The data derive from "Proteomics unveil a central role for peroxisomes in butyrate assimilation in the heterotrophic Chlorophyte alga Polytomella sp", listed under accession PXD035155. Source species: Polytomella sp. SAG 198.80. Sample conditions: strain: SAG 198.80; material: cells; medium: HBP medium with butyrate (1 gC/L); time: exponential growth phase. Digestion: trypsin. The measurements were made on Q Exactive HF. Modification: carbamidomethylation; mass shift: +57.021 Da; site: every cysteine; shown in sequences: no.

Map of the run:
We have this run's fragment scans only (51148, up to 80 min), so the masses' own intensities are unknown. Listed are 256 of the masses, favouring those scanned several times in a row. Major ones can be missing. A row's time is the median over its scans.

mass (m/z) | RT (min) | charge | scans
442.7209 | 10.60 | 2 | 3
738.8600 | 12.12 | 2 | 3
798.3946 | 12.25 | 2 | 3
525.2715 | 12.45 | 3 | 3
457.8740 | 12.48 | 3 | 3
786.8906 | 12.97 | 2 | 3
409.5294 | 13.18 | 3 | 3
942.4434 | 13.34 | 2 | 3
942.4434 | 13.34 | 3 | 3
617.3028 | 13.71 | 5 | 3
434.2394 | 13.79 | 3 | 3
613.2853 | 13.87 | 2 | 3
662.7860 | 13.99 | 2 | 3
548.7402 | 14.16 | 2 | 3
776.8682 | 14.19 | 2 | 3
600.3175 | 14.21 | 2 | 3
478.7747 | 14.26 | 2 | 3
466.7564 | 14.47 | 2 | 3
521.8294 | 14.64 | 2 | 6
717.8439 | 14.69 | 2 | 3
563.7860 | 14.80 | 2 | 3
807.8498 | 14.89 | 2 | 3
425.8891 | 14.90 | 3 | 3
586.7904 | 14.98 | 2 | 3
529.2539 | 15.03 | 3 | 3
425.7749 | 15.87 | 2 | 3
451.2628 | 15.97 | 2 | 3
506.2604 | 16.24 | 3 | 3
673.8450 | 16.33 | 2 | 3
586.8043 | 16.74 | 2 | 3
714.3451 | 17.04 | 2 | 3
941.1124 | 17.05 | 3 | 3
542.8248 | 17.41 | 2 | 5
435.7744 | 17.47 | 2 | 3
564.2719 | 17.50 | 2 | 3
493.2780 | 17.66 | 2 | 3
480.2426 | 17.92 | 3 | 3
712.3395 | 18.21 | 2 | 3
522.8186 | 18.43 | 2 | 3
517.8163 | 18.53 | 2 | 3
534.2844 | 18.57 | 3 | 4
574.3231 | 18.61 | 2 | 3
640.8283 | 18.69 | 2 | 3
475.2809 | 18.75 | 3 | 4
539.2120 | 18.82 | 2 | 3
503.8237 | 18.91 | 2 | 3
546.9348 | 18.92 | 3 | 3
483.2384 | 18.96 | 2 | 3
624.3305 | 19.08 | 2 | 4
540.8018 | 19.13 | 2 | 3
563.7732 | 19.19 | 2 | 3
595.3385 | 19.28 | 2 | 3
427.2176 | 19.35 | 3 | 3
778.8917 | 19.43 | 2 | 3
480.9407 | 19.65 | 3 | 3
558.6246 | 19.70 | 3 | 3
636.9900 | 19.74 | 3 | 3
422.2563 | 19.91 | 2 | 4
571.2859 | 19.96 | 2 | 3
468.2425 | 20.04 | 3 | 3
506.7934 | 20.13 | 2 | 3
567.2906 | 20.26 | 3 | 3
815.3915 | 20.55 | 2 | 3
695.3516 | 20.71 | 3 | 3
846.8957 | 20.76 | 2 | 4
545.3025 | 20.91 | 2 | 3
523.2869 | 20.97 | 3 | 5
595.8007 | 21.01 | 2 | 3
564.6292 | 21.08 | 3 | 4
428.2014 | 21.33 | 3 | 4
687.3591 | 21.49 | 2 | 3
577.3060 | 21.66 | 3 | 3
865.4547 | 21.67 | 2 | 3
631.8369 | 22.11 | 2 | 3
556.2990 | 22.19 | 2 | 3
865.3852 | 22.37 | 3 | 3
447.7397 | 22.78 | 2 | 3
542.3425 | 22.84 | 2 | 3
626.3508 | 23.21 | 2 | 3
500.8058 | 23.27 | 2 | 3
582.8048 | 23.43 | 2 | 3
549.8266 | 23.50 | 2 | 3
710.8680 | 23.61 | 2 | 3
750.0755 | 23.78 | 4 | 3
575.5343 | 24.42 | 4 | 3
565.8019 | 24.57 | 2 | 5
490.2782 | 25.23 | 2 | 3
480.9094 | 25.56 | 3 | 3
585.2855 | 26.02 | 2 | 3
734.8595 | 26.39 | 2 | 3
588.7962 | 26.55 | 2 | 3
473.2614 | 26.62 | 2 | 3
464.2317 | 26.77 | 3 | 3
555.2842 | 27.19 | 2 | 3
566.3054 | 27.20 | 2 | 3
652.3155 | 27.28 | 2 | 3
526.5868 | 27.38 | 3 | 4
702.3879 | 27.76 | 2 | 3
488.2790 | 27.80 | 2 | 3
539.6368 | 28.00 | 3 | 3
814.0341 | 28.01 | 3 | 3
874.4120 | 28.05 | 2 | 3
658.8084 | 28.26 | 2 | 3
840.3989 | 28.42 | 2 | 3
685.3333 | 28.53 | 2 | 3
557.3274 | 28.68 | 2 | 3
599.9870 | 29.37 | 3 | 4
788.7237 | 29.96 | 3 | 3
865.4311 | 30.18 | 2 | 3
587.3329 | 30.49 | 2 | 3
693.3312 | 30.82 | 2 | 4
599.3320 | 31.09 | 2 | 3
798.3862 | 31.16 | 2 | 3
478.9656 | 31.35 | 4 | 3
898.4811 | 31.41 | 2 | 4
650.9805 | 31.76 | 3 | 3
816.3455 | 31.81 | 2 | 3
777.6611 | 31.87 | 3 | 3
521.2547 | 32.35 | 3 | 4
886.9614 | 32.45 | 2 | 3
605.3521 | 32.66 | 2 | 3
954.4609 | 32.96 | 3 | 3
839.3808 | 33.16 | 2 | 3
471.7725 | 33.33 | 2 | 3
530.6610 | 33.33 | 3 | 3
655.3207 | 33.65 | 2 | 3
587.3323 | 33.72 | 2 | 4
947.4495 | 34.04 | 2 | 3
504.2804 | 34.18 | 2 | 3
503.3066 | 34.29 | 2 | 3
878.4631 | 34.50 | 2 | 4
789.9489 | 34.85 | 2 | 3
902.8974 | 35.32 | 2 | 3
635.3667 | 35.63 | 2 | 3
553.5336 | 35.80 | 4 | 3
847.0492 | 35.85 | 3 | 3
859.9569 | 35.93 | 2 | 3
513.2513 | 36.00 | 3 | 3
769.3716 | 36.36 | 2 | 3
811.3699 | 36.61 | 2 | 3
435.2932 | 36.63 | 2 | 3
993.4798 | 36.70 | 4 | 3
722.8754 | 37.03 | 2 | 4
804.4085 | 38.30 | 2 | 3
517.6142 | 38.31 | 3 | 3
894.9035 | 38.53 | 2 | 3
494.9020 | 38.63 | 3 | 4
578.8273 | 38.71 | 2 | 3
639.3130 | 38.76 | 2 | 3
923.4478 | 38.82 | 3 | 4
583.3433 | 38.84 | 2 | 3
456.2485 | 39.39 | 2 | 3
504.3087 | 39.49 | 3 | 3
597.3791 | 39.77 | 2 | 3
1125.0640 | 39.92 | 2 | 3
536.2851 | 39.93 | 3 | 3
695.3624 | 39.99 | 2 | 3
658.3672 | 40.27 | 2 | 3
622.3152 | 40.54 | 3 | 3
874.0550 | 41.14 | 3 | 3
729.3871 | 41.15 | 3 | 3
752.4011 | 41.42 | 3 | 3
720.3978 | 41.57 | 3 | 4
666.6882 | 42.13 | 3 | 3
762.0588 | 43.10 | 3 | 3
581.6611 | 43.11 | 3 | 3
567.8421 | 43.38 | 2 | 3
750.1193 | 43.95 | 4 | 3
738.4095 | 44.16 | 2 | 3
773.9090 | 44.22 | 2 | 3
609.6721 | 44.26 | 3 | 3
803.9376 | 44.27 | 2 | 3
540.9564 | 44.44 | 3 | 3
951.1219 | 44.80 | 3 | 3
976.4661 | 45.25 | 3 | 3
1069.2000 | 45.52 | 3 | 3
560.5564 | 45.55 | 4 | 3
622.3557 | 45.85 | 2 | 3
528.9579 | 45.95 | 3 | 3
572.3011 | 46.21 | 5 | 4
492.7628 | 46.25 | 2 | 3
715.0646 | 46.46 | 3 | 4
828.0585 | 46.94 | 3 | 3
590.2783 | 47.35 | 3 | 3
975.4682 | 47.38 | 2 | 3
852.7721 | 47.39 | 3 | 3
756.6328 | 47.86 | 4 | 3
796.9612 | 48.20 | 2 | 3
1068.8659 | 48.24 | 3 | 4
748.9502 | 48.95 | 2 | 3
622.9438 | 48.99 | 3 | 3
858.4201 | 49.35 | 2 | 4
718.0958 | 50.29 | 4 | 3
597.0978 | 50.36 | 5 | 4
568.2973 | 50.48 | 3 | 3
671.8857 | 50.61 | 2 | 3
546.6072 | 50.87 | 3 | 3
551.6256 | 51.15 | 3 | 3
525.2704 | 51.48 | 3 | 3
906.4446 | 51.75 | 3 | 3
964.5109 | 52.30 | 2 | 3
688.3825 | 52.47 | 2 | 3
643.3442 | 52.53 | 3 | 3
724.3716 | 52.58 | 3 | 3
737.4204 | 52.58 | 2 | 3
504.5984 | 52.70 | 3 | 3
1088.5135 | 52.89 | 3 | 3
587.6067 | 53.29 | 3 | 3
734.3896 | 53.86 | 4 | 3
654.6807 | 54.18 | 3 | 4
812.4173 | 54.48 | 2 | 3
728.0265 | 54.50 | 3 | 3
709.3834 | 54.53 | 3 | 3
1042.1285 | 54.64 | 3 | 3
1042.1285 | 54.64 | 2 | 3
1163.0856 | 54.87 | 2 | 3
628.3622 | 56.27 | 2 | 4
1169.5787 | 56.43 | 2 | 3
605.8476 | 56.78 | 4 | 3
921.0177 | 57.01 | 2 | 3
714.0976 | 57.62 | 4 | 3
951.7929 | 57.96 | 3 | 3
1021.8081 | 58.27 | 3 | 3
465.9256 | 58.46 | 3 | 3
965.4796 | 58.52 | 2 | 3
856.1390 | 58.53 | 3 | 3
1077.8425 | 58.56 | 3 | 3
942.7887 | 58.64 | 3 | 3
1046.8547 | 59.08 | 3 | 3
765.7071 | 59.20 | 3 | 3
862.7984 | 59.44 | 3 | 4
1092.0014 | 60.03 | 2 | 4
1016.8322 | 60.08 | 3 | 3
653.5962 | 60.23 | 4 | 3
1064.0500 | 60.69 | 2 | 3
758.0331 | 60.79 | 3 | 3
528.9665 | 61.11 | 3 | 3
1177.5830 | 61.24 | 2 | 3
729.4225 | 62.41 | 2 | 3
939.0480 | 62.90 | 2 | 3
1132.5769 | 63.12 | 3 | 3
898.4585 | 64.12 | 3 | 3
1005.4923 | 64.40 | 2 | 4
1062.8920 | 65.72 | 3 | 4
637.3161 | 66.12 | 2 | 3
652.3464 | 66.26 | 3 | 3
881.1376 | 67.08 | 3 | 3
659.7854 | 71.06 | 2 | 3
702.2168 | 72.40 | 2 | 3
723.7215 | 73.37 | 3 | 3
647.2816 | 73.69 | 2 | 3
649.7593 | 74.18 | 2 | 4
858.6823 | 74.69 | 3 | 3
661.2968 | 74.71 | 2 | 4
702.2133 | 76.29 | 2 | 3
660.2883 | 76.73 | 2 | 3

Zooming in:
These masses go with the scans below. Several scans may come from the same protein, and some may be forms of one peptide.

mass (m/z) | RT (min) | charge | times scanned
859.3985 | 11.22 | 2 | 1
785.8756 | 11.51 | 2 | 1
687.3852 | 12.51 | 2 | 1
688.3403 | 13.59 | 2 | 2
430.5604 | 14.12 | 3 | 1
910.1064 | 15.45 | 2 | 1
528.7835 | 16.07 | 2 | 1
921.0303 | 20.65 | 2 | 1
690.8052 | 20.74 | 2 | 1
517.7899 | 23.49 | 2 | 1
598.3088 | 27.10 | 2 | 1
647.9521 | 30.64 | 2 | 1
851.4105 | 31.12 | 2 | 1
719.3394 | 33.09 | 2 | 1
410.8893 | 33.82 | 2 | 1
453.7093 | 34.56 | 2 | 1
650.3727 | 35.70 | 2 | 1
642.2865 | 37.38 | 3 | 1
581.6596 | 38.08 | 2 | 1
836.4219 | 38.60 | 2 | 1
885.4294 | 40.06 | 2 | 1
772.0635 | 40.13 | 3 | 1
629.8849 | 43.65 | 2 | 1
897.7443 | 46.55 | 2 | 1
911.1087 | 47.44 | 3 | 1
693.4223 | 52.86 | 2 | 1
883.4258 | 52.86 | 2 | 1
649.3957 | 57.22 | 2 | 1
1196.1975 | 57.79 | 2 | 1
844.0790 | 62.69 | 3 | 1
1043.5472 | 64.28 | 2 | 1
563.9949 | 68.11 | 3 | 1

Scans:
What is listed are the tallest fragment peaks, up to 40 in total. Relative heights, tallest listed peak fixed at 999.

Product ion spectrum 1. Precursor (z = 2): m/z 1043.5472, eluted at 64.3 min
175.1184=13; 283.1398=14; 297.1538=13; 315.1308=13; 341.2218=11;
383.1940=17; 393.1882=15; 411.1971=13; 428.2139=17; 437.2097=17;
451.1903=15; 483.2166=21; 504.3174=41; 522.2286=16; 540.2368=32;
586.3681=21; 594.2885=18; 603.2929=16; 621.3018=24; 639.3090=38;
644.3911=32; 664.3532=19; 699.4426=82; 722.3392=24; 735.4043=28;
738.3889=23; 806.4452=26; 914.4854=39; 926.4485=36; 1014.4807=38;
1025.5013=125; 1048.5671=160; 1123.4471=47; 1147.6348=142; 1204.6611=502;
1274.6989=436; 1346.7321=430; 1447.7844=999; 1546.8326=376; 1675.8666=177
Fragment assignments: 175.1184 is y1+, 586.3681 is y5+, 699.4426 is y6+, 1048.5671 is y9+, 1147.6348 is y10+, 1204.6611 is y11+, 1346.7321 is y13+, 1447.7844 is y14+, 1546.8326 is y15+, 1675.8666 is y16+, 283.1398 is b4+, 411.1971 is b6+, 540.2368 is b7+, 639.3090 is b8+, 393.1882 is b6-H2O+, 522.2286 is b7-H2O+, 621.3018 is b8-H2O+, 722.3392 is b9-H2O+, 483.2166 is int. PGAGAE
Proposed peptide: GPGAGAEVTAAGVFSDIIQAVR, secure, 99%
Protein: Homoserine dehydrogenase (PPAR00522_LOCUS6714, A0A7S0YDF7, Polytomella parva)

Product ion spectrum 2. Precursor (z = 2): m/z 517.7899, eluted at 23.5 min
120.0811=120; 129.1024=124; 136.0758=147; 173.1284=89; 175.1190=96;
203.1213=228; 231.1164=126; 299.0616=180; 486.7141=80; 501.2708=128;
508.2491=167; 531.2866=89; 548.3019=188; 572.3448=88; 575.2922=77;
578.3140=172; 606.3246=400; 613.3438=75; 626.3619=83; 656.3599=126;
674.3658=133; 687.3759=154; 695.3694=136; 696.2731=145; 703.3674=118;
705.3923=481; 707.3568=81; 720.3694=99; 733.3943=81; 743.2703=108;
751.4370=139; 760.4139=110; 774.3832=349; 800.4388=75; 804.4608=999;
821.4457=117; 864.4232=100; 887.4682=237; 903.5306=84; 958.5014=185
Fragment assignments: 606.3246 is y5+, 705.3923 is y6+, 804.4608 is y7+, 903.5306 is y8+, 231.1164 is b2+, 613.3438 is b6+, 129.1024 is y1-H2O+, 687.3759 is y6-H2O+, 203.1213 is a2+, 120.0811 is F immonium
Proposed peptide: MVVVSPQFK, secure, 99%
Protein: RNA helicase (PPAR00522_LOCUS7690, A0A7S0UT96, Polytomella parva)

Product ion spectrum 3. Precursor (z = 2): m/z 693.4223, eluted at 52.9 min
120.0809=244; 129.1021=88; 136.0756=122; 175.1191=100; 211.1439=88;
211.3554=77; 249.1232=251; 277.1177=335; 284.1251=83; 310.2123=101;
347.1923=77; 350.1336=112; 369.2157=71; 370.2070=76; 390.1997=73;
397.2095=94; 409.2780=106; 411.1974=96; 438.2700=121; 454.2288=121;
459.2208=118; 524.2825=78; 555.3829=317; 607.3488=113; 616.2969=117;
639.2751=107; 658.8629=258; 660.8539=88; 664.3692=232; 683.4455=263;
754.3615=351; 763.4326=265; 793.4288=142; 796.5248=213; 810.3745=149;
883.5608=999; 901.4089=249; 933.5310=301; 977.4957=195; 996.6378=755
Fragment assignments: 555.3829 is y5+, 683.4455 is y7+, 796.5248 is y8+, 883.5608 is y9+, 996.6378 is y10+, 277.1177 is b2+, 390.1997 is b3+, 129.1021 is y1-H2O+, 249.1232 is a2+, 211.1439 is int. PI, 310.2123 is int. PIV, 409.2780 is int. PIVV, 120.0809 is F immonium
Proposed peptide: EFILSLGAPIVVK, secure, 99%
Protein: phosphoribosylamine--glycine ligase (PPAR00522_LOCUS16415, A0A7S0VGP5, Polytomella parva)

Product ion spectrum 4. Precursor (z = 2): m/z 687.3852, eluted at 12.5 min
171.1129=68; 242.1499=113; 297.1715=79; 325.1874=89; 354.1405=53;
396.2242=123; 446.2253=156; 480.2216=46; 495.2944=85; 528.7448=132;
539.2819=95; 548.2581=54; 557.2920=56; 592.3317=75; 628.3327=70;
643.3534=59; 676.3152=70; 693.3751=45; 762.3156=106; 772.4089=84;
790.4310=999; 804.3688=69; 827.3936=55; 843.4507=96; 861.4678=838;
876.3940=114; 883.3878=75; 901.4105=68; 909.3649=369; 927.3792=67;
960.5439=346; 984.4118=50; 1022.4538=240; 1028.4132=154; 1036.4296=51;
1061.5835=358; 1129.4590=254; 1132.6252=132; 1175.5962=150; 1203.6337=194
Fragment assignments: 592.3317 is y6+, 693.3751 is y7+, 790.4310 is y8+, 861.4678 is y9+, 960.5439 is y10+, 1061.5835 is y11+, 1132.6252 is y12+, 171.1129 is b2+, 242.1499 is b3+, 843.4507 is y9-H2O+, 643.3534 is y14-NH3++, 396.2242 is b5-H2O+, 495.2944 is b6-H2O+, 557.2920 is int. PTTSVA
Proposed peptide: AVAATVAPTTSVASK, secure, 99%
Protein: Peroxisomal membrane protein PEX14 (PPAR00522_LOCUS12217, A0A7S0V2V5, Polytomella parva)

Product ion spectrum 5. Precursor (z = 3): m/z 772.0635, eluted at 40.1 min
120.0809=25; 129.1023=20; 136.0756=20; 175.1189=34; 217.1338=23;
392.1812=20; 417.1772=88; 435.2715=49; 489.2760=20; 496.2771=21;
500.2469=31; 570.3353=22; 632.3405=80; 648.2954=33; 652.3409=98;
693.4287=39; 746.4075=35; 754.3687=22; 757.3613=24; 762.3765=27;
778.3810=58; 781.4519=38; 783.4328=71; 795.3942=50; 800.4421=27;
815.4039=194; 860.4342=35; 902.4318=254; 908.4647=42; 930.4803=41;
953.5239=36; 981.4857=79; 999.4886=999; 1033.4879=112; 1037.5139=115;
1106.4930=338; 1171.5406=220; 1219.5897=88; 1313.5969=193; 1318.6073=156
Fragment assignments: 175.1189 is y1+, 489.2760 is y4+, 652.3409 is y5+, 815.4039 is y6+, 902.4318 is y7+, 999.4886 is y8+, 500.2469 is y8++, 1171.5406 is y10+, 1318.6073 is y11+, 981.4857 is y8-H2O+, 120.0809 is b2-H2O++, 693.4287 is b6-H2O+, 781.4519 is b7-NH3+, 417.1772 is int. PFGD, 136.0756 is Y immonium
Proposed peptide: QKIELVSTPFGDPSYYSNIR, probable, 90%
Protein: RNA helicase (PPAR00522_LOCUS7690, A0A7S0UT96, Polytomella parva)

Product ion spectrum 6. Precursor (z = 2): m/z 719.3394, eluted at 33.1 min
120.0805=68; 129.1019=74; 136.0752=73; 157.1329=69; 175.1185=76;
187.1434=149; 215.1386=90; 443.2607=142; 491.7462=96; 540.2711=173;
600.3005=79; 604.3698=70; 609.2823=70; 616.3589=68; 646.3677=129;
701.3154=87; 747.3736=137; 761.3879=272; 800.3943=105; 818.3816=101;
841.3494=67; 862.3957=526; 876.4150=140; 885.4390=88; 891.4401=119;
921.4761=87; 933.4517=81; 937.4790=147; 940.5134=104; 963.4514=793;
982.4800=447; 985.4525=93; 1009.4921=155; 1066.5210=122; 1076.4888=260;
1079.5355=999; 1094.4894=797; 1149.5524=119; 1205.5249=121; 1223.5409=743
Fragment assignments: 175.1185 is y1+, 646.3677 is y5+, 761.3879 is y6+, 876.4150 is y7+, 963.4514 is y8+, 1094.4894 is y9+, 1223.5409 is y10+, 215.1386 is b2+, 1076.4888 is y9-H2O+, 1205.5249 is y10-H2O+, 187.1434 is a2+
Proposed peptide: TLEMSDDVLCVR, secure, 99%
Protein: Small-subunit processome Utp12 domain-containing protein (PPAR00522_LOCUS7549, A0A7S0USY5, Polytomella parva)

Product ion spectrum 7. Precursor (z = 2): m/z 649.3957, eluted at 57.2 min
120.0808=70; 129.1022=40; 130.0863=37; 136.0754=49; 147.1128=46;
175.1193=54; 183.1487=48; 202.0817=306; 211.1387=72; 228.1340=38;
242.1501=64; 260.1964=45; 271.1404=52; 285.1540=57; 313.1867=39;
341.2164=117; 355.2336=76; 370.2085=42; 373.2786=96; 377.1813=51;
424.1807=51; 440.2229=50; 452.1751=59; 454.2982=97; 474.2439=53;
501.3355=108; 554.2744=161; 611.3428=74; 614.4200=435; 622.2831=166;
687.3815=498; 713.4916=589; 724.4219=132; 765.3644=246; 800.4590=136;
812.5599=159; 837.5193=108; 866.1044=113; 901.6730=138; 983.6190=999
Fragment assignments: 147.1128 is y1+, 260.1964 is y2+, 373.2786 is y3+, 501.3355 is y4+, 614.4200 is y5+, 713.4916 is y6+, 812.5599 is y7+, 983.6190 is y9+, 202.0817 is b2+, 129.1022 is y1-H2O+, 130.0863 is y1-NH3+, 228.1340 is int. NL, 242.1501 is int. LQ, 271.1404 is int. GNV, 285.1540 is int. NLG, 313.1867 is int. NVV, 341.2164 is int. VLQ, 355.2336 is int. LQL, 370.2085 is int. GNVV, 454.2982 is int. VLQL
Proposed peptide: SNLGNVVLQLLK, secure, 99%
Protein: RNA helicase (PPAR00522_LOCUS7690, A0A7S0UT96, Polytomella parva)

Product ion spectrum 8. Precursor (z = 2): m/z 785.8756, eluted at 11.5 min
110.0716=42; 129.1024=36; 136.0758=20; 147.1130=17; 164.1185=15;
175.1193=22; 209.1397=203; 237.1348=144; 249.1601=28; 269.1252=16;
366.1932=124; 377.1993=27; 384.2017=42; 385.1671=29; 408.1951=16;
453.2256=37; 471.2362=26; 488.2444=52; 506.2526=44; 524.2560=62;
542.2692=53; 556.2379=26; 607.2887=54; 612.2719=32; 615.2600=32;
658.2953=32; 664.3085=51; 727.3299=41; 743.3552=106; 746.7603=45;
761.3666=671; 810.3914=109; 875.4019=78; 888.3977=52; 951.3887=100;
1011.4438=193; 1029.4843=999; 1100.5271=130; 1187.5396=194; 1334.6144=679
Fragment assignments: 147.1130 is y1+, 377.1993 is y3+, 506.2526 is y4+, 607.2887 is y5+, 664.3085 is y6+, 761.3666 is y7+, 875.4019 is y8+, 1029.4843 is y10+, 1100.5271 is y11+, 1187.5396 is y12+, 1334.6144 is y13+, 237.1348 is b2+, 384.2017 is b3+, 471.2362 is b4+, 542.2692 is b5+, 810.3914 is b8+, 129.1024 is y1-H2O+, 488.2444 is y4-H2O+, 743.3552 is y7-H2O+, 366.1932 is b3-H2O+, 453.2256 is b4-H2O+, 524.2560 is b5-H2O+, 209.1397 is a2+, 269.1252 is int. PGN, 615.2600 is int. PGTETE, 110.0716 is H immonium
Proposed peptide: HVFSAPGNPGTETEK, secure, 99%
Protein: phosphoribosylamine--glycine ligase (PPAR00522_LOCUS16415, A0A7S0VGP5, Polytomella parva)

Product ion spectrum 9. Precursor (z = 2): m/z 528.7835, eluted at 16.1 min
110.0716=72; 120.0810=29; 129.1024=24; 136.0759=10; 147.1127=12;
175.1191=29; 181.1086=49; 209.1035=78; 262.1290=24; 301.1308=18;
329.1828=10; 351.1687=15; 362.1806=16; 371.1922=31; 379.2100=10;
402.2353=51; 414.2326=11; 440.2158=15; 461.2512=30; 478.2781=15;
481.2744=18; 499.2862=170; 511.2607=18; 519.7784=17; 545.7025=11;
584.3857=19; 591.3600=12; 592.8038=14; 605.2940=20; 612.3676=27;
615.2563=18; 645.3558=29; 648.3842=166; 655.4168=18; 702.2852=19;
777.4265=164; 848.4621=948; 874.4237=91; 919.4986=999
Fragment assignments: 175.1191 is y1+, 379.2100 is y3+, 478.2781 is y4+, 591.3600 is y5+, 648.3842 is y6+, 777.4265 is y7+, 848.4621 is y8+, 919.4986 is y9+, 209.1035 is b2+, 362.1806 is y3-NH3+, 461.2512 is y4-NH3+, 262.1290 is b3-H2O+, 181.1086 is a2+, 519.7784 is parent-H2O++, 371.1922 is int. AEGL, 110.0716 is H immonium, 120.0810 is F immonium
Proposed peptide: HAAEGLVGFR, secure, 99%
Protein: Elongation factor Ts, mitochondrial (EFTS, A0A7S0UP34, Polytomella parva)

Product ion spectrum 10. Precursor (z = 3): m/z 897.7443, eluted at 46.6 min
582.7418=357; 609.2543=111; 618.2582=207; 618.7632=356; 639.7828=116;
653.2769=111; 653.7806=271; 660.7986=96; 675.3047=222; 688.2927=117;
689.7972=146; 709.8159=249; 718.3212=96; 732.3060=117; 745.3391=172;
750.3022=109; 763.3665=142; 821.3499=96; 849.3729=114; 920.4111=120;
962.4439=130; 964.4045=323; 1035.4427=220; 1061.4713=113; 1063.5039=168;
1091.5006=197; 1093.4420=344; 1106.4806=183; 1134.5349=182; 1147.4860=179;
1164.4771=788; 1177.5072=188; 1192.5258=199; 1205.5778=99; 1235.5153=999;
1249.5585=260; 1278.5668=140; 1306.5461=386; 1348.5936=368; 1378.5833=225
Fragment assignments: no assignments
Proposed peptide: none found

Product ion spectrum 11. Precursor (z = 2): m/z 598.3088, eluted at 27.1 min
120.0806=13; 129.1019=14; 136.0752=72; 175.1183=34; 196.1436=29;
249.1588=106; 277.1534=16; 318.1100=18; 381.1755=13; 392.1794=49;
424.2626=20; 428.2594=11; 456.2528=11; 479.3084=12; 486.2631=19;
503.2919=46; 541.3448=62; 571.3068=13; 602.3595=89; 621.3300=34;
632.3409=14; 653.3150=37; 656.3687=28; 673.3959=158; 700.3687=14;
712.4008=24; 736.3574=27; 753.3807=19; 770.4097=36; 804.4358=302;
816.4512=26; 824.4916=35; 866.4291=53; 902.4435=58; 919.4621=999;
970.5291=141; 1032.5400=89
Fragment assignments: 175.1183 is y1+, 503.2919 is y4+, 602.3595 is y5+, 673.3959 is y6+, 804.4358 is y7+, 919.4621 is y8+, 1032.5400 is y9+, 277.1534 is b2+, 392.1794 is b3+, 486.2631 is y4-NH3+, 656.3687 is y6-NH3+, 902.4435 is y8-NH3+, 249.1588 is a2+, 318.1100 is int. DMA, 136.0752 is Y immonium
Proposed peptide: YIDMAVNTLR, secure, 99%
Protein: Small ribosomal subunit protein uS10 domain-containing protein (PPAR00522_LOCUS13514, A0A7S0V288, Polytomella parva)

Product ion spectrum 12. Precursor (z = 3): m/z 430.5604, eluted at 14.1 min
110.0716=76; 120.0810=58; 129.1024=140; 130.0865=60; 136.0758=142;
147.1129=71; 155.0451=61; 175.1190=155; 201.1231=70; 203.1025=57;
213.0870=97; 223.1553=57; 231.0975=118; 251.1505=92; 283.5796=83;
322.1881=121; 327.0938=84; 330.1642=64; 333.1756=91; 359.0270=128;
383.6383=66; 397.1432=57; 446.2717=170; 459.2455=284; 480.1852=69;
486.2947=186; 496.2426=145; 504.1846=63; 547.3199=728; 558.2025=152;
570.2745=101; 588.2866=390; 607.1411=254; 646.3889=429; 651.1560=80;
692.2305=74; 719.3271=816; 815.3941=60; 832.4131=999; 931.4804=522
Fragment assignments: 147.1129 is y1+, 333.1756 is y3+, 832.4131 is y8+, 201.1231 is b2+, 330.1642 is b3+, 129.1024 is y1-H2O+, 130.0865 is y1-NH3+, 815.3941 is y8-NH3+
Proposed peptide: TVEKGQEKGEGK, probable, 90%
Protein: Uncharacterized protein (PPAR00522_LOCUS17310, A0A7S0YKS9, Polytomella parva)

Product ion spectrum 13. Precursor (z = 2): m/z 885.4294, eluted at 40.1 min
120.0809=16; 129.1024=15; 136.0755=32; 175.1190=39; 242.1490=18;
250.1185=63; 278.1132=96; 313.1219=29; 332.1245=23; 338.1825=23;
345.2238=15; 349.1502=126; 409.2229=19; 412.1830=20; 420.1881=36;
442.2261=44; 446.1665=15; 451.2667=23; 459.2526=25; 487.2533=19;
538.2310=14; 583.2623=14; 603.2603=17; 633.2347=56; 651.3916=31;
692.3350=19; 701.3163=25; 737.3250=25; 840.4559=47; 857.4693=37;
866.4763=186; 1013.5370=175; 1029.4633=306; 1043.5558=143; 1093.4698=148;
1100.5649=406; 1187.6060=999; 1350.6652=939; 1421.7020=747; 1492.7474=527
Fragment assignments: 175.1190 is y1+, 338.1825 is y2+, 451.2667 is y3+, 651.3916 is y5+, 866.4763 is y7+, 1013.5370 is y8+, 1100.5649 is y9+, 1187.6060 is y10+, 1350.6652 is y11+, 1421.7020 is y12+, 1492.7474 is y13+, 278.1132 is b2+, 349.1502 is b3+, 420.1881 is b4+, 332.1245 is b3-NH3+, 250.1185 is a2+, 120.0809 is F immonium, 136.0755 is Y immonium
Proposed peptide: NYAAYSSFSQSLLYR, secure, 99%
Protein: Small ribosomal subunit protein uS10 domain-containing protein (PPAR00522_LOCUS13514, A0A7S0V288, Polytomella parva)

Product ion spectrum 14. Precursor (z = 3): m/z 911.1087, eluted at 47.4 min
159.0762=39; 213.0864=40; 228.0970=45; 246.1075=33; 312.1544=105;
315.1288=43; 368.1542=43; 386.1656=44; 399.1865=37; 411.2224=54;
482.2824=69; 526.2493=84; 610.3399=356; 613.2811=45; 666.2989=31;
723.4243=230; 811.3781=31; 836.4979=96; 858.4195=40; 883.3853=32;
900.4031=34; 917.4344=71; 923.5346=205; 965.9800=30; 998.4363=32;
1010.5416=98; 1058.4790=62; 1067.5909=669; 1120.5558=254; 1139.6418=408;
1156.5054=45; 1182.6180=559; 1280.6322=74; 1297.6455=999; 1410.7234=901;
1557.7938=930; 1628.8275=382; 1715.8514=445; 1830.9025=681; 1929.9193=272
Fragment assignments: 482.2824 is y4+, 610.3399 is y6+, 723.4243 is y7+, 836.4979 is y8+, 923.5346 is y9+, 1067.5909 is y11+, 1182.6180 is y12+, 1297.6455 is y13+, 1410.7234 is y14+, 1557.7938 is y15+, 1628.8275 is y16+, 1715.8514 is y17+, 1830.9025 is y18+, 858.4195 is y26+++, 159.0762 is b2+, 246.1075 is b3+, 1280.6322 is y13-NH3+, 228.0970 is b3-H2O+, 315.1288 is b4-H2O+, 386.1656 is b5-H2O+, 998.4363 is b11-H2O+, 1156.5054 is b13-H2O+, 213.0864 is int. PD, 312.1544 is int. PDV, 399.1865 is int. SPDV, 411.2224 is int. PDVV, 526.2493 is int. PDVVD, 613.2811 is int. PDVVDS
Proposed peptide: SASSASPDVVDSAFLDDGSSLLGAGHLR, secure, 99%
Protein: Small ribosomal subunit protein uS10 domain-containing protein (PPAR00522_LOCUS13514, A0A7S0V288, Polytomella parva)

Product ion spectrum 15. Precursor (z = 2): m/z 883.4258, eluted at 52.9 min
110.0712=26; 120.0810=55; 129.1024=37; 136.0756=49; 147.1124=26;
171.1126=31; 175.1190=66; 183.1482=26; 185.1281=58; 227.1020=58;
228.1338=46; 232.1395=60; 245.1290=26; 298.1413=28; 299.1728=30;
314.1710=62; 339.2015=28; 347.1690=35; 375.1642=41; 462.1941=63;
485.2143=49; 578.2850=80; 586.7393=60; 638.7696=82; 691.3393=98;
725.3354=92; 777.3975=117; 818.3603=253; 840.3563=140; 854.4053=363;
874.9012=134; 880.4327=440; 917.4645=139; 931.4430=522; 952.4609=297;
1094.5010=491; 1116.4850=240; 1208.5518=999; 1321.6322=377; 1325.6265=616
Fragment assignments: 175.1190 is y1+, 232.1395 is y2+, 347.1690 is y3+, 462.1941 is y4+, 818.3603 is y8+, 931.4430 is y9+, 1094.5010 is y10+, 1208.5518 is y11+, 1321.6322 is y12+, 185.1281 is b2+, 314.1710 is b3+, 874.9012 is parent-NH3++, 171.1126 is int. LG, 228.1338 is int. LN, 245.1290 is int. ML, 136.0756 is Y immonium
Proposed peptide: ALEMLNYLGAIDDDGR, secure, 99%
Protein: RNA helicase (PPAR00522_LOCUS7690, A0A7S0UT96, Polytomella parva)

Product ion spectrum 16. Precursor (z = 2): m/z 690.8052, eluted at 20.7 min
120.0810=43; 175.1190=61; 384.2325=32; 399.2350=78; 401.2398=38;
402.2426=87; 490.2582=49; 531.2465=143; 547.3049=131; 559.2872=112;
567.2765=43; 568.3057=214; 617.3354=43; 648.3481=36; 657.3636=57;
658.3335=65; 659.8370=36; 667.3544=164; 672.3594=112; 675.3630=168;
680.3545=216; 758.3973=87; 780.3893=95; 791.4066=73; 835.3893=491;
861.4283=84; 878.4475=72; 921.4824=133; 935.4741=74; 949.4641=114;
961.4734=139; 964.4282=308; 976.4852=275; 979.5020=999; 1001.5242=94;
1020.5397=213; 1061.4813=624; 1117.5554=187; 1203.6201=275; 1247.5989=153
Fragment assignments: 175.1190 is y1+, 547.3049 is y5+, 675.3630 is y6+, 835.3893 is y7+, 964.4282 is y8+, 1061.4813 is y9+, 531.2465 is y9++, 658.3335 is y6-NH3+, 120.0810 is F immonium
Proposed peptide: FGDPECQGLMAR, secure, 99%
Protein: phosphoribosylamine--glycine ligase (PPAR00522_LOCUS16415, A0A7S0VGP5, Polytomella parva)

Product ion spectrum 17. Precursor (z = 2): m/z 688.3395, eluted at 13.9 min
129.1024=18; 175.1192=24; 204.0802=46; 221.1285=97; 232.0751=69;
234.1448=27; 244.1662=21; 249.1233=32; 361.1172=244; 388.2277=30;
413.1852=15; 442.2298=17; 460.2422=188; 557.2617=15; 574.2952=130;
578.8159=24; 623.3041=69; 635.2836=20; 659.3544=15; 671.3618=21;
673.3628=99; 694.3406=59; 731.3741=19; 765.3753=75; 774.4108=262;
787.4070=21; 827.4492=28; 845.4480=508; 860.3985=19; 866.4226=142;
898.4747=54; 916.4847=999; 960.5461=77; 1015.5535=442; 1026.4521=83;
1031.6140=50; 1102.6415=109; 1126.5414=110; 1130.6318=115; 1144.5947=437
Fragment assignments: 175.1192 is y1+, 388.2277 is y3+, 574.2952 is y5+, 673.3628 is y6+, 774.4108 is y7+, 845.4480 is y8+, 916.4847 is y9+, 1015.5535 is y10+, 1144.5947 is y11+, 232.0751 is b2+, 361.1172 is b3+, 898.4747 is y9-H2O+, 204.0802 is a2+
Proposed peptide: CAEVAATVGENVR, probable, 90%
Protein: Elongation factor Ts, mitochondrial (EFTS, A0A7S0UP34, Polytomella parva)

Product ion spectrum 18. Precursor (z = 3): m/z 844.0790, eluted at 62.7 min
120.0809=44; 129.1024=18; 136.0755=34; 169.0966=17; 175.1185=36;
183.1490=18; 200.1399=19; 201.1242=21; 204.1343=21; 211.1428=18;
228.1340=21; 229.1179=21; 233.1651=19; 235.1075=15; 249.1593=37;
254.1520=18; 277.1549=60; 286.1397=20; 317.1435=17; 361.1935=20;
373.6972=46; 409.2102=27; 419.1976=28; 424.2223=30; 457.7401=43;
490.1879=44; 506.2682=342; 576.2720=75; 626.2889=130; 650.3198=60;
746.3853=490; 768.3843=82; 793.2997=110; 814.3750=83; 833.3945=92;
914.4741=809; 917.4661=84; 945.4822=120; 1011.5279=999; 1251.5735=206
Fragment assignments: 175.1185 is y1+, 746.3853 is y6+, 373.6972 is y6++, 409.2102 is y7++, 914.4741 is y8+, 457.7401 is y8++, 1011.5279 is y9+, 506.2682 is y9++, 169.0966 is int. PA, 201.1242 is int. VE-CO, 229.1179 is int. VE, 286.1397 is int. GVE, 120.0809 is F immonium
Proposed peptide: LGVEDLVHFDFMDPPAPETLMR at M+1, uncertain, 60%
Protein: RNA helicase (PPAR00522_LOCUS7690, A0A7S0UT96, Polytomella parva), if the peptide is right

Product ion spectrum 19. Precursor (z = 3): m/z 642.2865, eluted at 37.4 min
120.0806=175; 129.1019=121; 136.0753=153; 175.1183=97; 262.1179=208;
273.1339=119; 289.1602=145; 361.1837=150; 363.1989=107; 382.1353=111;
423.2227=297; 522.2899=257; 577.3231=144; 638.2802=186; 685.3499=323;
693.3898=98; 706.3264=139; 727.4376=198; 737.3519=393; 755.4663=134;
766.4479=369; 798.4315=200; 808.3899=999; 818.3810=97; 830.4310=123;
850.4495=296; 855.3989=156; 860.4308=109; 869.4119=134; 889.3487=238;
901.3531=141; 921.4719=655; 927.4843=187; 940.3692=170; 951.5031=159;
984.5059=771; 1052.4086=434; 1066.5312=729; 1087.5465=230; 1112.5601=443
Fragment assignments: 423.2227 is y3+, 522.2899 is y4+, 685.3499 is y5+, 798.4315 is y6+, 927.4843 is y7+, 984.5059 is y8+, 1112.5601 is y9+, 129.1019 is y1-H2O+, 273.1339 is a2+, 382.1353 is int. DEH, 120.0806 is F immonium, 136.0753 is Y immonium
Proposed peptide: NWDEHMQGELYVFEK, secure, 99%
Protein: Uncharacterized protein (PPAR00522_LOCUS66, A0A7S0UM08, Polytomella parva)

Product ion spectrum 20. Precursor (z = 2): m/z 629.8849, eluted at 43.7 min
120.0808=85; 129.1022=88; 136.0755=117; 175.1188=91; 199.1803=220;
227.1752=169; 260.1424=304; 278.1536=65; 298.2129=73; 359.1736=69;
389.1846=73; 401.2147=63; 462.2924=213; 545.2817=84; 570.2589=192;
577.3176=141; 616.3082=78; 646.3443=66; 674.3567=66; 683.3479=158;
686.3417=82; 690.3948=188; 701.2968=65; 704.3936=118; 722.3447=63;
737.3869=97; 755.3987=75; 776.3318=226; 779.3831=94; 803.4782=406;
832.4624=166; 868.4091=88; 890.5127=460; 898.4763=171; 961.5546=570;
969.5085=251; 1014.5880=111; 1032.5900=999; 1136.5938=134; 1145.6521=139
Fragment assignments: 462.2924 is y4+, 577.3176 is y5+, 690.3948 is y6+, 803.4782 is y7+, 890.5127 is y8+, 961.5546 is y9+, 1032.5900 is y10+, 227.1752 is b2+, 298.2129 is b3+, 129.1022 is y1-H2O+, 1014.5880 is y10-H2O+, 199.1803 is a2+
Proposed peptide: LLAASLLDTTIK, secure, 99%
Protein: Small-subunit processome Utp12 domain-containing protein (PPAR00522_LOCUS7549, A0A7S0USY5, Polytomella parva)

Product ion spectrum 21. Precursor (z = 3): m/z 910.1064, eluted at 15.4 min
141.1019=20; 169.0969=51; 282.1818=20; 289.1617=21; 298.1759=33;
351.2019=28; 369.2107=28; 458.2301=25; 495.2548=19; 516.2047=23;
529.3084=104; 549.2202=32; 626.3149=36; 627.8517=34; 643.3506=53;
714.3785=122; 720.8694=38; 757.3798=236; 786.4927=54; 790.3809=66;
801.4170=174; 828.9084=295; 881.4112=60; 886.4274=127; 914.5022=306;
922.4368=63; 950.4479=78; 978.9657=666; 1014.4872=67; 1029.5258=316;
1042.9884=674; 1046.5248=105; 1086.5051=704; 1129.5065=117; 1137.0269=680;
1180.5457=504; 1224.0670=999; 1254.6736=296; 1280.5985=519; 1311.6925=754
Fragment assignments: 529.3084 is y5+, 643.3506 is y6+, 714.3785 is y7+, 801.4170 is y8+, 914.5022 is y9+, 1029.5258 is y10+, 1254.6736 is y12+, 627.8517 is y12++, 1311.6925 is y13+, 720.8694 is y14++, 828.9084 is y16++, 950.4479 is y19++, 978.9657 is y20++, 1014.4872 is y21++, 1042.9884 is y22++, 1086.5051 is y23++, 1137.0269 is y24++, 1180.5457 is y25++, 1224.0670 is y26++, 1280.5985 is y27++, 169.0969 is b2+, 282.1818 is b3+, 369.2107 is b4+, 886.4274 is b11+, 351.2019 is b4-H2O+, 626.3149 is b7-H2O+, 141.1019 is a2+, 298.1759 is int. PLS
Proposed peptide: APLSSTSGAGGADSEEGPKDLSANPAVSR, secure, 99%
Protein: Small ribosomal subunit protein uS10 domain-containing protein (PPAR00522_LOCUS13514, A0A7S0V288, Polytomella parva)

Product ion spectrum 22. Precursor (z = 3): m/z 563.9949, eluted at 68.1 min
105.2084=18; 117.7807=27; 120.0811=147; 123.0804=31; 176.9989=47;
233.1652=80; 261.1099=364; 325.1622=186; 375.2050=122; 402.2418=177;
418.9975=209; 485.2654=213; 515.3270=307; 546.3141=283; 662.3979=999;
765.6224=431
Fragment assignments: 402.2418 is y3+, 515.3270 is y4+, 662.3979 is y5+, 375.2050 is int. FLN, 120.0811 is F immonium
Proposed peptide: VAAFLAAVDAVFLNLR, uncertain, 60%
Protein: Small ribosomal subunit protein uS10 domain-containing protein (PPAR00522_LOCUS13514, A0A7S0V288, Polytomella parva), if the peptide is right

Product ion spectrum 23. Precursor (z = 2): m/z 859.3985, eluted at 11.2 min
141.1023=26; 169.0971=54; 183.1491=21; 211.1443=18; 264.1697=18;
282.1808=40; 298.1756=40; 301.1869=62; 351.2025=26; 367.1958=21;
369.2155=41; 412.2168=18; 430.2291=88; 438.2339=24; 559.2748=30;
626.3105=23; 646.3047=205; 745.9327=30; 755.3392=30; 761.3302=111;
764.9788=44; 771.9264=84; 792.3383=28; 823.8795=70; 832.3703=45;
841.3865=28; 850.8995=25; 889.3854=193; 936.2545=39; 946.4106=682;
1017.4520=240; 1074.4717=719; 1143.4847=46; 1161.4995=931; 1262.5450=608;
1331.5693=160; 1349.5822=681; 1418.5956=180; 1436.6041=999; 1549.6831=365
Against scan 21, the neutral mass is about 1010.51 Da lighter. Shared peaks include that scan's b2+, b3+ and b4+.
Fragment assignments: 301.1869 is y3+, 430.2291 is y4+, 559.2748 is y5+, 646.3047 is y6+, 761.3302 is y7+, 832.3703 is y8+, 889.3854 is y9+, 946.4106 is y10+, 1017.4520 is y11+, 1074.4717 is y12+, 1161.4995 is y13+, 1262.5450 is y14+, 1349.5822 is y15+, 1436.6041 is y16+, 1549.6831 is y17+, 823.8795 is y18++, 169.0971 is b2+, 282.1808 is b3+, 369.2155 is b4+, 412.2168 is y4-H2O+, 1143.4847 is y13-H2O+, 1331.5693 is y15-H2O+, 1418.5956 is y16-H2O+, 264.1697 is b3-H2O+, 351.2025 is b4-H2O+, 438.2339 is b5-H2O+, 626.3105 is b7-H2O+, 141.1023 is a2+, 183.1491 is int. PL-CO, 211.1443 is int. PL, 298.1756 is int. PLS
Proposed peptide: APLSSTSGAGGADSEEGPK, secure, 99%
Protein: Small ribosomal subunit protein uS10 domain-containing protein (PPAR00522_LOCUS13514, A0A7S0V288, Polytomella parva)

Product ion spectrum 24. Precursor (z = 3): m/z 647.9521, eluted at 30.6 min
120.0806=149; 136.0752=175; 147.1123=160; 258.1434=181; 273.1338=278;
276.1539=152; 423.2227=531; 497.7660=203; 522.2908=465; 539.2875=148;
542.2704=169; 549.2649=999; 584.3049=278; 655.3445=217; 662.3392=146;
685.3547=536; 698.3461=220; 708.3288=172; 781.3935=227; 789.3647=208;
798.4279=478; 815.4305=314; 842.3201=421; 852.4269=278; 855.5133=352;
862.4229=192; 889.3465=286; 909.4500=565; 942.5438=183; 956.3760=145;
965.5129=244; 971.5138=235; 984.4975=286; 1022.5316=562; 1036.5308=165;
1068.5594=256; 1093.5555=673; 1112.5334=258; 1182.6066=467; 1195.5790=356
Fragment assignments: 147.1123 is y1+, 276.1539 is y2+, 423.2227 is y3+, 522.2908 is y4+, 685.3547 is y5+, 798.4279 is y6+, 984.4975 is y8+, 258.1434 is y2-H2O+, 889.3465 is b14-NH3++, 273.1338 is a2+, 120.0806 is F immonium, 136.0752 is Y immonium
Proposed peptide: NWDEHM[+15.9949]QGELYVFEK at M+1, favoured, 65%; else N[+0.9840]WDEHM[+15.9949]QGELYVFEK, outside chance, 20%; else NW[+15.9949]DEHMQGELYVFEK at M+1, outside chance, 10%
Protein: Uncharacterized protein (PPAR00522_LOCUS66, A0A7S0UM08, Polytomella parva)

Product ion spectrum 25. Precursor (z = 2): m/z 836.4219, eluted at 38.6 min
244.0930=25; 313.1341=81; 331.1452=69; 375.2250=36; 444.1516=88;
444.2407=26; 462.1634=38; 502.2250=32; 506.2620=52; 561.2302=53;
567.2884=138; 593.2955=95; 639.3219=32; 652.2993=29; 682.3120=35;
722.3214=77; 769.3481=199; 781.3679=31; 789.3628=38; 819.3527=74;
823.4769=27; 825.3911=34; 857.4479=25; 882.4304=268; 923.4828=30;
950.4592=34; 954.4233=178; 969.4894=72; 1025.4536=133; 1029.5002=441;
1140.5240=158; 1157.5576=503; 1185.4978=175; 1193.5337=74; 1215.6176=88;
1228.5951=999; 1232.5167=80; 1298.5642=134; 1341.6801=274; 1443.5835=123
Fragment assignments: 567.2884 is y5+, 682.3120 is y6+, 769.3481 is y7+, 882.4304 is y8+, 1029.5002 is y9+, 1157.5576 is y10+, 1228.5951 is y11+, 1341.6801 is y12+, 444.2407 is b4+, 1140.5240 is y10-NH3+, 244.0930 is int. DAG
Proposed peptide: TTQIAQFISDAGYTR, secure, 99%
Protein: RNA helicase (PPAR00522_LOCUS7690, A0A7S0UT96, Polytomella parva)

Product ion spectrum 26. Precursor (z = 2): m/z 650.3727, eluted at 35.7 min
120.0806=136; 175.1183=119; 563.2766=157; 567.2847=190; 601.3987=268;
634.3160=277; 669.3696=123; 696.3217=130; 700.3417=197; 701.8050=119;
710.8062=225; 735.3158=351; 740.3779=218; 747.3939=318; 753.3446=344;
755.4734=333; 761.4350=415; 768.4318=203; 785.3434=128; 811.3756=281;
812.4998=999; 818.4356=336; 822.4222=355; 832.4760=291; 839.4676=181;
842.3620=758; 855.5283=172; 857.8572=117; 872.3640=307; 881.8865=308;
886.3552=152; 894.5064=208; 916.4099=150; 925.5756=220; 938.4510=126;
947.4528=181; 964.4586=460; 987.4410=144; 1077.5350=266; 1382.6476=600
Fragment assignments: 175.1183 is y1+, 755.4734 is y7+, 812.4998 is y8+, 925.5756 is y9+
Proposed peptide: YGGPLGGTPLVIR, probable, 90%
Protein: Homoserine dehydrogenase (PPAR00522_LOCUS6714, A0A7S0YDF7, Polytomella parva)

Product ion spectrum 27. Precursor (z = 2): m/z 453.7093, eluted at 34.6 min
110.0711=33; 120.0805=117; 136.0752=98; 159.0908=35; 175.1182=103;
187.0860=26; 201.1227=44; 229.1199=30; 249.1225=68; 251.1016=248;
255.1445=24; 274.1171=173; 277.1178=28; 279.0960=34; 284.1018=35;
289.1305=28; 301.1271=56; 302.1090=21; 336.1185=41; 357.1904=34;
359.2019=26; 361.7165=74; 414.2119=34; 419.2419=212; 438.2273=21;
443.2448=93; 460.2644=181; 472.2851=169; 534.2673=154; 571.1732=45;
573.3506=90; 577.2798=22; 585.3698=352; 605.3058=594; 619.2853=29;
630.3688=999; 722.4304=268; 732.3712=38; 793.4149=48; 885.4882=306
Fragment assignments: 175.1182 is y1+, 419.2419 is y3+, 534.2673 is y4+, 605.3058 is y5+, 302.1090 is b2+, 289.1305 is y2-NH3+, 284.1018 is b2-H2O+, 274.1171 is a2+, 159.0908 is W immonium
Proposed peptide: DWADIMR, secure, 98%
Protein: Uncharacterized protein (PPAR00522_LOCUS16799, A0A7S0VD87, Polytomella parva)
Likely also present: FEVVYHLLSPR/3 at m/z 453.92, with 277.1178 is b2+, 359.2019 is y3+, 472.2851 is y4+, 585.3698 is y5+, 722.4304 is y6+, 885.4882 is y7+

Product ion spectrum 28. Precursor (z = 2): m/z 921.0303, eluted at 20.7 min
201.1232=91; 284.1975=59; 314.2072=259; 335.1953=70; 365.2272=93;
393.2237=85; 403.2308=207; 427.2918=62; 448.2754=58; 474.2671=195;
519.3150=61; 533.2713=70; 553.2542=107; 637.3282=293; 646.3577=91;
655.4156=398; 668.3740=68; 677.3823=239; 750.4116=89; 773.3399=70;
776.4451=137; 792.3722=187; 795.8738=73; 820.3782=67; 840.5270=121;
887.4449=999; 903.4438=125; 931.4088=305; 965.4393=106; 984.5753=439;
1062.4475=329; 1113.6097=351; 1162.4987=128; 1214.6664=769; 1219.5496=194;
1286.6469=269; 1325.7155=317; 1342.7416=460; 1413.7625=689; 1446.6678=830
Fragment assignments: 655.4156 is y7+, 840.5270 is y9+, 984.5753 is y11+, 1113.6097 is y12+, 1214.6664 is y13+, 1342.7416 is y14+, 1413.7625 is y15+, 201.1232 is b2+, 314.2072 is b3+, 427.2918 is b4+, 677.3823 is b14++, 1325.7155 is y14-NH3+, 668.3740 is b14-H2O++
Proposed peptide: SLLLAQTEGSGKPAAVVAK at M+1, secure, 99%
Protein: Elongation factor Ts, mitochondrial (EFTS, A0A7S0UP34, Polytomella parva)

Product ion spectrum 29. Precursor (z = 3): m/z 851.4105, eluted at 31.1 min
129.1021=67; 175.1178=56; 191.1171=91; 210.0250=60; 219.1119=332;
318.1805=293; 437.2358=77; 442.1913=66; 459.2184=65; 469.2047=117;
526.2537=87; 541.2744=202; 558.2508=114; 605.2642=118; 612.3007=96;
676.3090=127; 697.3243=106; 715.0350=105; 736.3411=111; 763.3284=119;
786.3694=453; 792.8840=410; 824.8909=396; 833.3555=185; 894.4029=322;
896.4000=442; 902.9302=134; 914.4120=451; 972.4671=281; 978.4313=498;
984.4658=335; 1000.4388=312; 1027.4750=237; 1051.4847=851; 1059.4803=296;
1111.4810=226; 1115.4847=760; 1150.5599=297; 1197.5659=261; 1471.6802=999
Fragment assignments: 175.1178 is y1+, 605.2642 is y5+, 676.3090 is y6+, 763.3284 is y7+, 978.4313 is y9+, 1115.4847 is y10+, 558.2508 is y10++, 824.8909 is y15++, 902.9302 is y17++, 219.1119 is b2+, 318.1805 is b3+, 541.2744 is y5-CH4SO+, 833.3555 is y8-NH3+, 1051.4847 is y10-CH4SO+, 1150.5599 is y11-CH4SO+, 1471.6802 is y14-CH4SO+, 792.8840 is y15-CH4SO++, 1059.4803 is y20-NH3++, 786.3694 is b8-H2O+, 191.1171 is a2+
Proposed peptide: AFVVQSDGVIGTYVHQSSAPEM[+15.9949]GR at M+1, favoured, 80%; else AFVVQ[+0.9840]SDGVIGTYVHQSSAPEM[+15.9949]GR, outside chance, 5%
Protein: Elongation factor Ts, mitochondrial (EFTS, A0A7S0UP34, Polytomella parva)

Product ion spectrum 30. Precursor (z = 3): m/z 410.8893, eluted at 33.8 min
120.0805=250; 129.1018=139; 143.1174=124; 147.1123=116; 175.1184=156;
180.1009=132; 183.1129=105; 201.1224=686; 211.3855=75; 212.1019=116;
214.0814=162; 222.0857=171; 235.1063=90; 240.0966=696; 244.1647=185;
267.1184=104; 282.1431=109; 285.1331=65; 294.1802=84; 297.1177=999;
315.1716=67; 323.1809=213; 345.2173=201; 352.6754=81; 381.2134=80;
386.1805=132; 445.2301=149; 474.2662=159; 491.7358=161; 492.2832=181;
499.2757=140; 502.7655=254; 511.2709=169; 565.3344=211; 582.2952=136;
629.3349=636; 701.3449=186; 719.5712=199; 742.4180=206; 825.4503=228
Fragment assignments: 147.1123 is y1+, 244.1647 is y2+, 345.2173 is y3+, 492.2832 is y4+, 629.3349 is y5+, 315.1716 is y5++, 742.4180 is y6+, 445.2301 is y7++, 129.1018 is y1-H2O+, 474.2662 is y4-H2O+, 201.1224 is a2+, 386.1805 is int. HFT, 511.2709 is int. LM[+15.9949]IH, 120.0805 is F immonium
Proposed peptide: DLLM[+15.9949]IHFTPK, secure, 99%
Protein: Small ribosomal subunit protein uS10 domain-containing protein (PPAR00522_LOCUS13514, A0A7S0V288, Polytomella parva)

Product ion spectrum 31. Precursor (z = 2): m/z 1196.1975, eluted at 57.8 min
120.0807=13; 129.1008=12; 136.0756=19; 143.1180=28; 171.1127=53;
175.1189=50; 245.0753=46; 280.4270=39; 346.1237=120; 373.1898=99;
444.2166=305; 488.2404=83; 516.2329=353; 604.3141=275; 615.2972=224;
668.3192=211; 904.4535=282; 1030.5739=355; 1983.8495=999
Fragment assignments: no assignments
Proposed peptide: unknown

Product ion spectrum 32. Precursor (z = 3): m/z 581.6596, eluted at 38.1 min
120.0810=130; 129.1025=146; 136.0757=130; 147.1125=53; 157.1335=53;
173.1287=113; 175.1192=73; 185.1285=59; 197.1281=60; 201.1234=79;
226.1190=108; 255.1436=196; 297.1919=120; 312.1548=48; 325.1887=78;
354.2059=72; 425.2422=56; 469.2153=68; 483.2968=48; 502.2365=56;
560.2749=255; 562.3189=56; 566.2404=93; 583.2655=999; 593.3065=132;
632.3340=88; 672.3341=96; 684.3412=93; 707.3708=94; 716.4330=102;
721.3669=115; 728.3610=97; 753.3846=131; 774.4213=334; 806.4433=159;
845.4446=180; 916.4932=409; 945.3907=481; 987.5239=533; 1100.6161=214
Fragment assignments: 175.1192 is y1+, 632.3340 is y5+, 774.4213 is y7+, 845.4446 is y8+, 916.4932 is y9+, 987.5239 is y10+, 1100.6161 is y11+, 201.1234 is b2+, 806.4433 is y16-H2O++, 173.1287 is a2+
Proposed peptide: LSTVEILAAAAAAKEER, secure, 99%
Protein: Small-subunit processome Utp12 domain-containing protein (PPAR00522_LOCUS7549, A0A7S0USY5, Polytomella parva)

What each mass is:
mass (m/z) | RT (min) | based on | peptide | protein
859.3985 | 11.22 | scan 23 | APLSSTSGAGGADSEEGPK | Small ribosomal subunit protein uS10 domain-containing protein (A0A7S0V288)
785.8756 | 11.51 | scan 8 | HVFSAPGNPGTETEK | phosphoribosylamine--glycine ligase (A0A7S0VGP5)
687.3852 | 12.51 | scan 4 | AVAATVAPTTSVASK | Peroxisomal membrane protein PEX14 (A0A7S0V2V5)
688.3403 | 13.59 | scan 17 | CAEVAATVGENVR | EFTS
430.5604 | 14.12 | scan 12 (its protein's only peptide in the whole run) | TVEKGQEKGEGK | Uncharacterized protein (A0A7S0YKS9) (rests on one peptide)
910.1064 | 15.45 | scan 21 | APLSSTSGAGGADSEEGPKDLSANPAVSR | Small ribosomal subunit protein uS10 domain-containing protein (A0A7S0V288)
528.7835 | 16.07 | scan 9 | HAAEGLVGFR | EFTS
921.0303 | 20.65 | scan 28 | SLLLAQTEGSGKPAAVVAK at M+1 | EFTS
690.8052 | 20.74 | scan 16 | FGDPECQGLMAR | phosphoribosylamine--glycine ligase (A0A7S0VGP5)
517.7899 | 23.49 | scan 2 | MVVVSPQFK | RNA helicase (A0A7S0UT96)
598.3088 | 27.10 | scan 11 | YIDMAVNTLR | Small ribosomal subunit protein uS10 domain-containing protein (A0A7S0V288)
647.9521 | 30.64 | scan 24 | NWDEHM[+15.9949]QGELYVFEK at M+1 (modification uncertain) | Uncharacterized protein (A0A7S0UM08)
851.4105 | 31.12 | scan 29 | AFVVQSDGVIGTYVHQSSAPEM[+15.9949]GR at M+1 (uncertain) | EFTS
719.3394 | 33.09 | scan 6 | TLEMSDDVLCVR | Small-subunit processome Utp12 domain-containing protein (A0A7S0USY5)
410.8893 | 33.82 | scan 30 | DLLM[+15.9949]IHFTPK | Small ribosomal subunit protein uS10 domain-containing protein (A0A7S0V288)
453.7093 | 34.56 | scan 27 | DWADIMR | Uncharacterized protein (A0A7S0VD87)
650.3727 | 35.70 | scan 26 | YGGPLGGTPLVIR | Homoserine dehydrogenase (A0A7S0YDF7)
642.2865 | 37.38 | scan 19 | NWDEHMQGELYVFEK | Uncharacterized protein (A0A7S0UM08)
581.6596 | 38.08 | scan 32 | LSTVEILAAAAAAKEER | Small-subunit processome Utp12 domain-containing protein (A0A7S0USY5)
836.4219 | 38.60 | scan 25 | TTQIAQFISDAGYTR | RNA helicase (A0A7S0UT96)
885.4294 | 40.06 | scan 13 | NYAAYSSFSQSLLYR | Small ribosomal subunit protein uS10 domain-containing protein (A0A7S0V288)
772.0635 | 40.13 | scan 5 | QKIELVSTPFGDPSYYSNIR | RNA helicase (A0A7S0UT96)
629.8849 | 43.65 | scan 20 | LLAASLLDTTIK | Small-subunit processome Utp12 domain-containing protein (A0A7S0USY5)
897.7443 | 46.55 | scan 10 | unassigned | -
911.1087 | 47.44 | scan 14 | SASSASPDVVDSAFLDDGSSLLGAGHLR | Small ribosomal subunit protein uS10 domain-containing protein (A0A7S0V288)
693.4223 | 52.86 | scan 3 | EFILSLGAPIVVK | phosphoribosylamine--glycine ligase (A0A7S0VGP5)
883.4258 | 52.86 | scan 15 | ALEMLNYLGAIDDDGR | RNA helicase (A0A7S0UT96)
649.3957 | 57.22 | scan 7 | SNLGNVVLQLLK | RNA helicase (A0A7S0UT96)
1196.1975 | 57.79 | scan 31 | unassigned | -
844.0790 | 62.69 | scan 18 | LGVEDLVHFDFMDPPAPETLMR at M+1 (uncertain) | RNA helicase (A0A7S0UT96), if the peptide is right
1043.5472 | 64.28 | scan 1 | GPGAGAEVTAAGVFSDIIQAVR | Homoserine dehydrogenase (A0A7S0YDF7)
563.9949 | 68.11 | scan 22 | VAAFLAAVDAVFLNLR (uncertain) | Small ribosomal subunit protein uS10 domain-containing protein (A0A7S0V288), if the peptide is right

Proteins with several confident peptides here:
- Scans 1 and 26: 2 peptides of Homoserine dehydrogenase (PPAR00522_LOCUS6714, A0A7S0YDF7, Polytomella parva). These scans cover residues 340-374 of its 380 residues.
- Scans 2, 5, 7, 15 and 25: 5 peptides of RNA helicase (PPAR00522_LOCUS7690, A0A7S0UT96, Polytomella parva). These scans cover residues 71-85, 405-416, 439-454, 474-482 and 572-591 of its 701 residues. Scan 18 may belong here too.
- Scans 3, 8 and 16: 3 peptides of phosphoribosylamine--glycine ligase (PPAR00522_LOCUS16415, A0A7S0VGP5, Polytomella parva). These scans cover residues 68-82, 174-186 and 332-343 of its 470 residues.
- Scans 6, 20 and 32: 3 peptides of Small-subunit processome Utp12 domain-containing protein (PPAR00522_LOCUS7549, A0A7S0USY5, Polytomella parva). These scans cover residues 14-25, 32-43 and 280-296 of its 469 residues.
- Scans 9, 17, 28 and 29: 4 peptides of Elongation factor Ts, mitochondrial (EFTS, A0A7S0UP34, Polytomella parva). These scans cover residues 86-95, 164-176, 180-203 and 258-276 of its 354 residues.
- Scans 11, 13, 14, 21, 23 and 30: 6 peptides of Small ribosomal subunit protein uS10 domain-containing protein (PPAR00522_LOCUS13514, A0A7S0V288, Polytomella parva). These scans cover residues 136-155, 268-295, 410-438 and 512-526 of its 558 residues. Scan 22 may belong here too.